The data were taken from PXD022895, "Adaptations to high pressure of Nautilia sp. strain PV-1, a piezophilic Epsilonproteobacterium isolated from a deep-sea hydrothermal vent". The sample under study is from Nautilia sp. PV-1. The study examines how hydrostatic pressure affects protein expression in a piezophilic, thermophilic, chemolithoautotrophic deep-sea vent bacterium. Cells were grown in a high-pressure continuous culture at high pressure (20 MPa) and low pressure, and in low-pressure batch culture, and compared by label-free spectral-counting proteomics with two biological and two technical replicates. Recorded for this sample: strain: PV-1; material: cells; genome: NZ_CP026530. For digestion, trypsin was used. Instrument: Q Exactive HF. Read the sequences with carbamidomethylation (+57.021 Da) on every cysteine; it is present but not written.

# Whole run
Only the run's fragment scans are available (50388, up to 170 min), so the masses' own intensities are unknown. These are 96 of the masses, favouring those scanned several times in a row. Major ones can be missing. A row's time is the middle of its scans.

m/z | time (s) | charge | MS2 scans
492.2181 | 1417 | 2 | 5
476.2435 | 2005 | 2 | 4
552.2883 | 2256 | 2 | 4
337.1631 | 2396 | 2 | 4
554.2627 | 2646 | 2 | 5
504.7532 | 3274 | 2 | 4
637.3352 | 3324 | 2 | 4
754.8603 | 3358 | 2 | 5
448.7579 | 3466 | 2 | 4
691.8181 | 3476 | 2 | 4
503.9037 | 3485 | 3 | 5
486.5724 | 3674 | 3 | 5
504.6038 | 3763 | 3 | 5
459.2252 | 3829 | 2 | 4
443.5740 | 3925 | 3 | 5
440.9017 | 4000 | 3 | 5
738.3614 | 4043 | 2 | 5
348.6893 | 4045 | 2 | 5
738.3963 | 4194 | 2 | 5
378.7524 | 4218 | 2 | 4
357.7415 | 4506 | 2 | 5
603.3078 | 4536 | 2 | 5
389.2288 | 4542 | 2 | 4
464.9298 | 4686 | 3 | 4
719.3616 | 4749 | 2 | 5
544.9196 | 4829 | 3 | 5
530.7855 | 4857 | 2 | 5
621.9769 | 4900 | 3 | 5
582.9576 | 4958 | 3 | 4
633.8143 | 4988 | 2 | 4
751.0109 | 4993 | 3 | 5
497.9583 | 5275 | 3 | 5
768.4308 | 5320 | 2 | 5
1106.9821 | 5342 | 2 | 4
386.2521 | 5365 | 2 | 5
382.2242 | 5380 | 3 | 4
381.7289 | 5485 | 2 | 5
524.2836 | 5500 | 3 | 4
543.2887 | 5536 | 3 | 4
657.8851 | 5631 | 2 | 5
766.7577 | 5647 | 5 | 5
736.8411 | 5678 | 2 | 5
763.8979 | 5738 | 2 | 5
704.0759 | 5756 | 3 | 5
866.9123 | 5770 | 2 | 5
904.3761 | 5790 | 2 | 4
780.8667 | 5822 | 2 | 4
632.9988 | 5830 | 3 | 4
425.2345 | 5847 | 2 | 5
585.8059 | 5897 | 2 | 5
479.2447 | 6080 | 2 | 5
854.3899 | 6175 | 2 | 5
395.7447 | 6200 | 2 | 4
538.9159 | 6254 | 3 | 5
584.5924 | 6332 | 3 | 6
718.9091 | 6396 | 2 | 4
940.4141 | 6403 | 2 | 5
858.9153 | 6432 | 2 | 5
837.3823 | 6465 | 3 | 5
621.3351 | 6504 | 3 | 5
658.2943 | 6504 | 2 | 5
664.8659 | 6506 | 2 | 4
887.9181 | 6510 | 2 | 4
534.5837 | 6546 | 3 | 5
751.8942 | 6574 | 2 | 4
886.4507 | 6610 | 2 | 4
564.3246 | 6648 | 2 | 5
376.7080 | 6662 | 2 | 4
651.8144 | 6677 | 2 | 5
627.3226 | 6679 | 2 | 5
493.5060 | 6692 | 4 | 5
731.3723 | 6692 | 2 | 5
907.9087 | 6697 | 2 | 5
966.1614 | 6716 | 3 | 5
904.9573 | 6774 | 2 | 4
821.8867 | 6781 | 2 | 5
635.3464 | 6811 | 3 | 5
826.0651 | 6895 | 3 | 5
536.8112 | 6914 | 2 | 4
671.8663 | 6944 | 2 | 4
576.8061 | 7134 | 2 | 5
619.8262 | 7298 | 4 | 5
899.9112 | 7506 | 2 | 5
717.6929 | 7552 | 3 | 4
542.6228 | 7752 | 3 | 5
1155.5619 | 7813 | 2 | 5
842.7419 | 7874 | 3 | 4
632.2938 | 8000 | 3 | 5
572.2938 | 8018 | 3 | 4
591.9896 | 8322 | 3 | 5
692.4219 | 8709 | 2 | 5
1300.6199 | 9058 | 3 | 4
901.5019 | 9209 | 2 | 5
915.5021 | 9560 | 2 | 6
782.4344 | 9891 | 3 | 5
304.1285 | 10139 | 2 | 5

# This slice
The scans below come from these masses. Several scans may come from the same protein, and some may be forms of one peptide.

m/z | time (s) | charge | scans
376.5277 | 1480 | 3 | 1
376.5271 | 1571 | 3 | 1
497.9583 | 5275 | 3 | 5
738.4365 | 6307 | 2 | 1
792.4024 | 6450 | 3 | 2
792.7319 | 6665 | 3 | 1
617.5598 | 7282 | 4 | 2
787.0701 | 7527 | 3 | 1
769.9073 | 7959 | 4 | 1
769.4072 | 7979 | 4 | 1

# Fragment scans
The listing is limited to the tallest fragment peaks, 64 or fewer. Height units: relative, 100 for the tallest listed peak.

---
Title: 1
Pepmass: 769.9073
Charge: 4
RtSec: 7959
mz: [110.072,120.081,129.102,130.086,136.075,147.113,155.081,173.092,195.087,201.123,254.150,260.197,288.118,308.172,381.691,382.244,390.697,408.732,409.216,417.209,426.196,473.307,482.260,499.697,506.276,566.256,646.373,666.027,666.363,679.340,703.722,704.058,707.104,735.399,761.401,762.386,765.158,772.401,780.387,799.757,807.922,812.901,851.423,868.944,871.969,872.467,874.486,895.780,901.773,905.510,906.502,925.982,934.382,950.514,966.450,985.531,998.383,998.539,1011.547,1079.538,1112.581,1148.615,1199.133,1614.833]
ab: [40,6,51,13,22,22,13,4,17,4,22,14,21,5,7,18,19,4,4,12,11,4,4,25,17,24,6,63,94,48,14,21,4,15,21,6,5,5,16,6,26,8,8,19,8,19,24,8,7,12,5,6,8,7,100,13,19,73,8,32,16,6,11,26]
Candidate peptides:
1. HGLEEITADIPGVKPEYLTHLDESGIIK via the M+2 peak [99%]
Protein: DNA-directed RNA polymerase subunit beta (rpoB, B9L7J6, Nautilia profundicola)
Identified fragments:
147.11,y1 +K
260.20,y2 +I
646.37,y6
761.40,y7 +D
874.49,y8 +L
1011.55,y9 +H
506.28,y9++
1614.83,y14
807.92,y14++
871.97,y15++ +K
998.54,y18++ +PGV
666.03,y18+++
703.72,y19+++ +I
195.09,b2 +HG
308.17,b3 +L
566.26,b5 +EE
679.34,b6 +I
780.39,b7 +T
390.70,b7++
851.42,b8 +A
966.45,b9 +D
1079.54,b10 +I
129.10,y1-H2O
130.09,y1-NH3
381.69,b7-H2O++
417.21,b8-H2O++
155.08,internal PG
173.09,internal TA
254.15,internal PGV
288.12,internal TAD
382.24,internal PGVK
110.07,Imm-H
136.08,Imm-Y
666.36,y18+++ isotope
704.06,y19+++ isotope
872.47,y15++ isotope

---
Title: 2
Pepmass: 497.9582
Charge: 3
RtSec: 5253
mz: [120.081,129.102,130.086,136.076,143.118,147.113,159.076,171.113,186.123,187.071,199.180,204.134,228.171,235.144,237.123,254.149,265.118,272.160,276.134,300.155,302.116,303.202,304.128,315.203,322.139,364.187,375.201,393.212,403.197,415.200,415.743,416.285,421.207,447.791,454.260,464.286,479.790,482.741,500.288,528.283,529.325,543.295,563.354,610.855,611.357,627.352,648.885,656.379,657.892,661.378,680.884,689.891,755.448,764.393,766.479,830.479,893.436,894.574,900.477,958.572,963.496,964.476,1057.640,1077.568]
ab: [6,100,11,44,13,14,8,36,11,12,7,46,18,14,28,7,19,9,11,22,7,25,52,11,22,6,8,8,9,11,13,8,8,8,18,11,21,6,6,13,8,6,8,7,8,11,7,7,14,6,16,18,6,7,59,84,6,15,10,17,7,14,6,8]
Candidate peptides:
1. IGTYVKPGM(ox)ILVGK [99%]
Protein: DNA-directed RNA polymerase subunit beta (rpoB, B9L7J6, Nautilia profundicola)
Identified fragments:
147.11,y1 +K
204.13,y2 +G
303.20,y3 +V
416.29,y4 +L
830.48,y8
415.74,y8++
958.57,y9 +K
479.79,y9++
1057.64,y10 +V
529.33,y10++
610.86,y11++ +Y
661.38,y12++ +T
689.89,y13++ +G
171.11,b2 +IG
272.16,b3 +T
963.50,b9
129.10,y1-H2O
130.09,y1-NH3
186.12,y2-H2O
766.48,y8-CH4SO
894.57,y9-CH4SO
447.79,y9-CH4SO++
657.89,y13-CH4SO++
680.88,y13-H2O++
254.15,b3-H2O
143.12,a2
302.12,internal PGM(ox)
304.13,internal GTY-H2O
322.14,internal GTY
364.19,internal TYV
415.20,internal PGM(ox)I
421.21,internal GTYV
528.28,internal PGM(ox)IL
627.35,internal PGM(ox)ILV
136.08,Imm-Y
611.36,y11++ isotope

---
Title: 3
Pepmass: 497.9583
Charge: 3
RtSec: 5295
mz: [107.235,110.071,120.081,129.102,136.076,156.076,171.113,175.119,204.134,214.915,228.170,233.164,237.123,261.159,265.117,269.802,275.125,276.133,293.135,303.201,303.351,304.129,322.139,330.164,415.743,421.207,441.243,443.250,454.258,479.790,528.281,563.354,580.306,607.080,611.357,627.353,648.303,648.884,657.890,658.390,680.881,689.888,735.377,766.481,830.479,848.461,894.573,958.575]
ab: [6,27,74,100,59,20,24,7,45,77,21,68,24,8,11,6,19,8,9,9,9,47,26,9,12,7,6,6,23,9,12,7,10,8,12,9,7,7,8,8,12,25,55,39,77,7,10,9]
Same precursor as scan 2. The peaks in common include scan 2's b2, y2, y3, y8, y8++, y9, y9++ and y13++.
Candidate peptides:
1. IGTYVKPGM(ox)ILVGK [90%]
Protein: DNA-directed RNA polymerase subunit beta (rpoB, B9L7J6, Nautilia profundicola)
Identified fragments:
204.13,y2 +GK
303.20,y3 +V
830.48,y8
415.74,y8++
958.58,y9 +K
479.79,y9++
689.89,y13++
171.11,b2 +IG
129.10,y1-H2O
766.48,y8-CH4SO
894.57,y9-CH4SO
657.89,y13-CH4SO++
680.88,y13-H2O++
304.13,internal GTY-H2O
322.14,internal GTY
421.21,internal GTYV
528.28,internal PGM(ox)IL
627.35,internal PGM(ox)ILV
136.08,Imm-Y
658.39,y13-CH4SO++ isotope

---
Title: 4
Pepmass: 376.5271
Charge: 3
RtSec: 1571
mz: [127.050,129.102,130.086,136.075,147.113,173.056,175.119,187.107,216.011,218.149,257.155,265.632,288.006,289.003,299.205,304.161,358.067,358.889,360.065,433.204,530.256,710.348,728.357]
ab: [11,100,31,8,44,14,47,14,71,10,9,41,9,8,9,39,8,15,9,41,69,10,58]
Candidate peptides:
1. GDVKPTPEER [99%]
Protein: DNA-directed RNA polymerase subunit beta (rpoB, B9L7J6, Nautilia profundicola)
Identified fragments:
175.12,y1 +R
304.16,y2 +E
433.20,y3 +E
530.26,y4 +P
265.63,y4++
728.36,y6 +PT
173.06,b2 +GD
710.35,y6-H2O

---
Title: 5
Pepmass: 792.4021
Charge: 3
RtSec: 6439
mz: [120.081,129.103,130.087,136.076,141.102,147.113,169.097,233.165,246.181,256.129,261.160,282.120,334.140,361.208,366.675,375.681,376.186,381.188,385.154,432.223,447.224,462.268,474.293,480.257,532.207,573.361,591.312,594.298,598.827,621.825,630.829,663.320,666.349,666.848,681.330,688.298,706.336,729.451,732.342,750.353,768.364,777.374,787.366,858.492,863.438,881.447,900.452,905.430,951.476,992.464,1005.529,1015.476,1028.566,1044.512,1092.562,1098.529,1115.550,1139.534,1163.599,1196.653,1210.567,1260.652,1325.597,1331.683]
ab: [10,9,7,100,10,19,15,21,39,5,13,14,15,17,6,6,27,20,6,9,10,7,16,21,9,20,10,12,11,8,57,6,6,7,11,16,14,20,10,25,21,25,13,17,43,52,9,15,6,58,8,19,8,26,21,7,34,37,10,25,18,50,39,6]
Candidate peptides:
1. SGHVVNSSLYAPASM(ox)EGVVIDVK [99%]
Protein: DNA-directed RNA polymerase subunit beta (rpoB, B9L7J6, Nautilia profundicola)
Identified fragments:
147.11,y1 +K
246.18,y2 +V
361.21,y3 +D
474.29,y4 +I
573.36,y5 +V
729.45,y7 +GV
858.49,y8 +E
1005.53,y9 +M(ox)
1092.56,y10 +S
1163.60,y11 +A
1260.65,y12 +P
630.83,y12++
1331.68,y13 +A
666.35,y13++
282.12,b3 +SGH
381.19,b4 +V
480.26,b5 +V
594.30,b6 +N
681.33,b7 +S
768.36,b8 +S
881.45,b9 +L
1044.51,b10 +Y
1115.55,b11 +A
129.10,y1-H2O
130.09,y1-NH3
1028.57,y10-CH4SO
1196.65,y12-CH4SO
598.83,y12-CH4SO++
621.83,y12-H2O++
663.32,b7-H2O
750.35,b8-H2O
375.68,b8-H2O++
863.44,b9-H2O
432.22,b9-H2O++
1098.53,b11-NH3
141.10,internal AP-CO
169.10,internal AP
256.13,internal PAS
532.21,internal PASM(ox)E
136.08,Imm-Y
666.85,y13++ isotope

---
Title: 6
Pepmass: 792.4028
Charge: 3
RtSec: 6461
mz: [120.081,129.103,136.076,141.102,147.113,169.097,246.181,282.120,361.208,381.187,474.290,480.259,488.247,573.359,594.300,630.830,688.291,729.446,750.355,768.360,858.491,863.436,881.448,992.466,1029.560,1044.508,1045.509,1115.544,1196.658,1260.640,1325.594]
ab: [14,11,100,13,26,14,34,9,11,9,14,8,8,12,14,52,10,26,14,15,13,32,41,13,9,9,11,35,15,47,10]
Same precursor as scan 5 and at about the same time. Shared peaks include that scan's y2, y3, y4, y5, y7, y8, y12 and y12++.
Candidate peptides:
1. SGHVVNSSLYAPASM(ox)EGVVIDVK [99%]
Protein: DNA-directed RNA polymerase subunit beta (rpoB, B9L7J6, Nautilia profundicola)
Identified fragments:
147.11,y1 +K
246.18,y2 +V
361.21,y3 +D
474.29,y4 +I
573.36,y5 +V
729.45,y7 +GV
858.49,y8 +E
1260.64,y12
630.83,y12++
282.12,b3 +SGH
381.19,b4 +V
480.26,b5 +V
594.30,b6 +N
768.36,b8 +SS
881.45,b9 +L
1044.51,b10 +Y
1115.54,b11 +A
129.10,y1-H2O
750.36,b8-H2O
863.44,b9-H2O
141.10,internal AP-CO
169.10,internal AP
136.08,Imm-Y

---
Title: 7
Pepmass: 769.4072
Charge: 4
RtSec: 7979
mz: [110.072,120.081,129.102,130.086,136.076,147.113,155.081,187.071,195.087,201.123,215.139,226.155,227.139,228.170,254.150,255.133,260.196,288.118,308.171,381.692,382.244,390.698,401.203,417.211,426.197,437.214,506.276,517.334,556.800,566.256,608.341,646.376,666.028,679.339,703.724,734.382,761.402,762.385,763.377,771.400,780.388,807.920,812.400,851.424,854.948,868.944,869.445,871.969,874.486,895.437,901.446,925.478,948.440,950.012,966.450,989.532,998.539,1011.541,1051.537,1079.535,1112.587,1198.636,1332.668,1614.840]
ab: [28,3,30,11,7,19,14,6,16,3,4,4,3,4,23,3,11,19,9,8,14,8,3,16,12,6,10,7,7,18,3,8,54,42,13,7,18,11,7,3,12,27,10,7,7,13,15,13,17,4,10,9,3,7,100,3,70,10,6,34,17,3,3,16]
Candidate peptides:
1. HGLEEITADIPGVKPEYLTHLDESGIIK [99%]
Protein: DNA-directed RNA polymerase subunit beta (rpoB, B9L7J6, Nautilia profundicola)
Identified fragments:
147.11,y1 +K
260.20,y2 +I
517.33,y5 +SGI
646.38,y6 +E
761.40,y7 +D
874.49,y8 +L
1011.54,y9 +H
506.28,y9++
1112.59,y10 +T
556.80,y10++
1614.84,y14
807.92,y14++
871.97,y15++ +K
950.01,y17++ +GV
998.54,y18++ +P
666.03,y18+++
703.72,y19+++ +I
1198.64,y22++ +TAD
195.09,b2 +HG
308.17,b3 +L
437.21,b4 +E
566.26,b5 +E
679.34,b6 +I
780.39,b7 +T
390.70,b7++
851.42,b8 +A
966.45,b9 +D
1079.54,b10 +I
1332.67,b13 +PGV
734.38,b20+++
901.45,b25+++
129.10,y1-H2O
130.09,y1-NH3
989.53,y18-H2O++
381.69,b7-H2O++
417.21,b8-H2O++
948.44,b9-H2O
1051.54,a10
155.08,internal PG
187.07,internal AD
215.14,internal IT
226.16,internal KP
228.17,internal VK
254.15,internal PGV
288.12,internal TAD
382.24,internal PGVK
401.20,internal ITAD
608.34,internal PGVKPE
110.07,Imm-H
136.08,Imm-Y

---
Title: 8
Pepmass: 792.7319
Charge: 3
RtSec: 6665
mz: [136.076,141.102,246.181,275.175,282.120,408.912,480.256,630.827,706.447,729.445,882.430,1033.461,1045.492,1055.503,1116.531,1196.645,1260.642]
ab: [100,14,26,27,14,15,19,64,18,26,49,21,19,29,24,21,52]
Relative to scan 6, the neutral mass is about 0.99 Da heavier. Recurring here: scan 6's b3, b5, y2, y7, y12 and y12++. Moved by the same mass: that scan's b9 to 882.43, b10 to 1045.49, b11 to 1116.53.
Candidate peptides:
1. SGHVVN(deam)SSLYAPASM(ox)EGVVIDVK [85%]
Protein: DNA-directed RNA polymerase subunit beta (rpoB, B9L7J6, Nautilia profundicola)
Identified fragments:
246.18,y2 +VK
729.45,y7
1260.64,y12
630.83,y12++
282.12,b3 +SGH
480.26,b5 +VV
882.43,b9
1045.49,b10 +Y
1116.53,b11 +A
1196.65,y12-CH4SO
136.08,Imm-Y

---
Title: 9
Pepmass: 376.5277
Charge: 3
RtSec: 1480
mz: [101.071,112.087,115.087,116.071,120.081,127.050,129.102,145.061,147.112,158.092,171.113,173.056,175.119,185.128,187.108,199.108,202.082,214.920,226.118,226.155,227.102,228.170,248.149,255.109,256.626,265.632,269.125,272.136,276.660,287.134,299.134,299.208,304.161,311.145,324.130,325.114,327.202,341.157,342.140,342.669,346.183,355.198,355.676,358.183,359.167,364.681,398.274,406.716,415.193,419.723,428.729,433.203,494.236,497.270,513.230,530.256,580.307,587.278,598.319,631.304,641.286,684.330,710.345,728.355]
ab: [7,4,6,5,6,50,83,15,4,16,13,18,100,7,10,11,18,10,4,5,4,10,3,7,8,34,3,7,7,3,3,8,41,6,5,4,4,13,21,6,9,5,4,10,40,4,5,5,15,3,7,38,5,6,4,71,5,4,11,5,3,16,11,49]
The same precursor as scan 4, but 2 min earlier. The peaks in common include that scan's b2, y1, y2, y3, y4, y4++ and y6.
Candidate peptides:
1. GDVKPTPEER [99%]
Protein: DNA-directed RNA polymerase subunit beta (rpoB, B9L7J6, Nautilia profundicola)
Identified fragments:
175.12,y1 +R
304.16,y2 +E
433.20,y3 +E
530.26,y4 +P
265.63,y4++
631.30,y5 +T
728.36,y6 +P
364.68,y6++
428.73,y7++ +K
173.06,b2 +GD
497.27,b5 +VKP
598.32,b6 +T
158.09,y1-NH3
287.13,y2-NH3
415.19,y3-H2O
513.23,y4-NH3
256.63,y4-H2O++
710.35,y6-H2O
355.68,y6-H2O++
419.72,y7-H2O++
580.31,b6-H2O
145.06,a2
171.11,internal PT-CO
199.11,internal PT
226.16,internal KP
227.10,internal PE
228.17,internal VK
327.20,internal KPT
112.09,Imm-R-NH3

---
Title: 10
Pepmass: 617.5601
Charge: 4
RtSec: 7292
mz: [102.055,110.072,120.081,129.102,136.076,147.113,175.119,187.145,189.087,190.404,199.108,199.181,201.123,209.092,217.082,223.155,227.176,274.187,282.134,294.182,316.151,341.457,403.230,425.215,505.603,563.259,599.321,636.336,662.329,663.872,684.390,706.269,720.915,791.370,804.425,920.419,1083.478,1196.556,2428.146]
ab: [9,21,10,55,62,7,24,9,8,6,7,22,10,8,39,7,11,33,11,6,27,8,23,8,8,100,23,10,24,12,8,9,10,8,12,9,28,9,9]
Candidate peptides:
1. IIKDDVYTSVHIYEEVCEVR [99%]
Protein: DNA-directed RNA polymerase subunit beta (rpoB, B9L7J6, Nautilia profundicola)
Identified fragments:
175.12,y1 +R
274.19,y2 +V
403.23,y3 +E
563.26,y4 +C
282.13,y4++
662.33,y5 +V
791.37,y6 +E
920.42,y7 +E
1083.48,y8 +Y
1196.56,y9 +I
227.18,b2 +II
684.39,b6
636.34,b11++
199.18,a2
189.09,internal TS
425.22,internal TSVH
102.06,Imm-E
110.07,Imm-H
136.08,Imm-Y

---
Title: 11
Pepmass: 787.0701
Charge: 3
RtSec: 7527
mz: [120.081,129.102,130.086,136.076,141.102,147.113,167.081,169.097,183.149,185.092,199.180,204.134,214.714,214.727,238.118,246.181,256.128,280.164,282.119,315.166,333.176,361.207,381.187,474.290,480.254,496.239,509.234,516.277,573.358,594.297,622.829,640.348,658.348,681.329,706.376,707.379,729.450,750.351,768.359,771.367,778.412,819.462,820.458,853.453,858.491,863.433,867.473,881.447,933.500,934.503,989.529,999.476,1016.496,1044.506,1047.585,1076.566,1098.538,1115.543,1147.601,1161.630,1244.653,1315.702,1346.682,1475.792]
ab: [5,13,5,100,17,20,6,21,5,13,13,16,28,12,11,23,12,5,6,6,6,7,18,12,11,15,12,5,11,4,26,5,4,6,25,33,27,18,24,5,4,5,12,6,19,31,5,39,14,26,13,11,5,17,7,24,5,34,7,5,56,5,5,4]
Compared with scan 5, the neutral mass is about 16.00 Da lighter. Shared peaks include that scan's b11, y1, y2, y3, y4, y5, y7 and y8. Shifted by that mass, divided by the ion's charge: scan 5's y9 to 989.53, y10 to 1076.57, y11 to 1147.60, y12 to 1244.65, y12++ to 622.83.
Candidate peptides:
1. SGHVVNSSLYAPASMEGVVIDVK [99%]
Protein: DNA-directed RNA polymerase subunit beta (rpoB, B9L7J6, Nautilia profundicola)
Identified fragments:
147.11,y1 +K
246.18,y2 +V
361.21,y3 +D
474.29,y4 +I
573.36,y5 +V
729.45,y7 +GV
858.49,y8 +E
989.53,y9 +M
1076.57,y10 +S
1147.60,y11 +A
1244.65,y12 +P
622.83,y12++
658.35,y13++ +A
282.12,b3 +SGH
381.19,b4 +V
480.25,b5 +V
594.30,b6 +N
681.33,b7 +S
768.36,b8 +S
881.45,b9 +L
1044.51,b10 +Y
1115.54,b11 +A
129.10,y1-H2O
130.09,y1-NH3
750.35,b8-H2O
863.43,b9-H2O
853.45,a9
141.10,internal AP-CO
169.10,internal AP
238.12,internal PAS-H2O
256.13,internal PAS
136.08,Imm-Y

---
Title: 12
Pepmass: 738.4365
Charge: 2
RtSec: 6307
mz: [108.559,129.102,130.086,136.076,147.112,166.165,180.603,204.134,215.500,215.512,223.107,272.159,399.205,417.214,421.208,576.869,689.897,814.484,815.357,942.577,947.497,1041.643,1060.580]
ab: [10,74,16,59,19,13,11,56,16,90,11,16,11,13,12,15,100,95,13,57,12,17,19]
Compared with scan 2, this peptide measures about 15.99 Da lighter. Shared peaks include scan 2's b3, y1 and y2. Shifted by that mass: scan 2's b9 to 947.50, y8 to 814.48, y9 to 942.58, y10 to 1041.64.
Candidate peptides:
1. IGTYVKPGMILVGK [99%]
Protein: DNA-directed RNA polymerase subunit beta (rpoB, B9L7J6, Nautilia profundicola)
Identified fragments:
147.11,y1 +K
204.13,y2 +G
814.48,y8
942.58,y9 +K
1041.64,y10 +V
272.16,b3 +IGT
947.50,b9
1060.58,b10 +I
129.10,y1-H2O
130.09,y1-NH3
417.21,b4-H2O
399.21,internal PGMI
421.21,internal GTYV
136.08,Imm-Y

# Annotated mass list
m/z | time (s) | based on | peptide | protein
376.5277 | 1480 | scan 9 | GDVKPTPEER | rpoB
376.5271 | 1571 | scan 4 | GDVKPTPEER | rpoB
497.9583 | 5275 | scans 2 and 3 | IGTYVKPGM(ox)ILVGK | rpoB
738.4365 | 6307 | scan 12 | IGTYVKPGMILVGK | rpoB
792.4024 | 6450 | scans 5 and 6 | SGHVVNSSLYAPASM(ox)EGVVIDVK | rpoB
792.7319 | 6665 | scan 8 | SGHVVN(deam)SSLYAPASM(ox)EGVVIDVK | rpoB
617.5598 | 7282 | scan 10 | IIKDDVYTSVHIYEEVCEVR | rpoB
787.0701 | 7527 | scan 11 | SGHVVNSSLYAPASMEGVVIDVK | rpoB
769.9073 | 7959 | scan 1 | HGLEEITADIPGVKPEYLTHLDESGIIK via the M+2 peak | rpoB
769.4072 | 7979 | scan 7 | HGLEEITADIPGVKPEYLTHLDESGIIK | rpoB

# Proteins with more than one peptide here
- Scans 1, 2, 3, 4, 5, 6, 7, 8, 9, 10, 11 and 12: 5 peptides of DNA-directed RNA polymerase subunit beta (rpoB, B9L7J6, Nautilia profundicola). These scans cover residues 831-850, 854-895, 900-909 and 919-941 of its 1379 residues.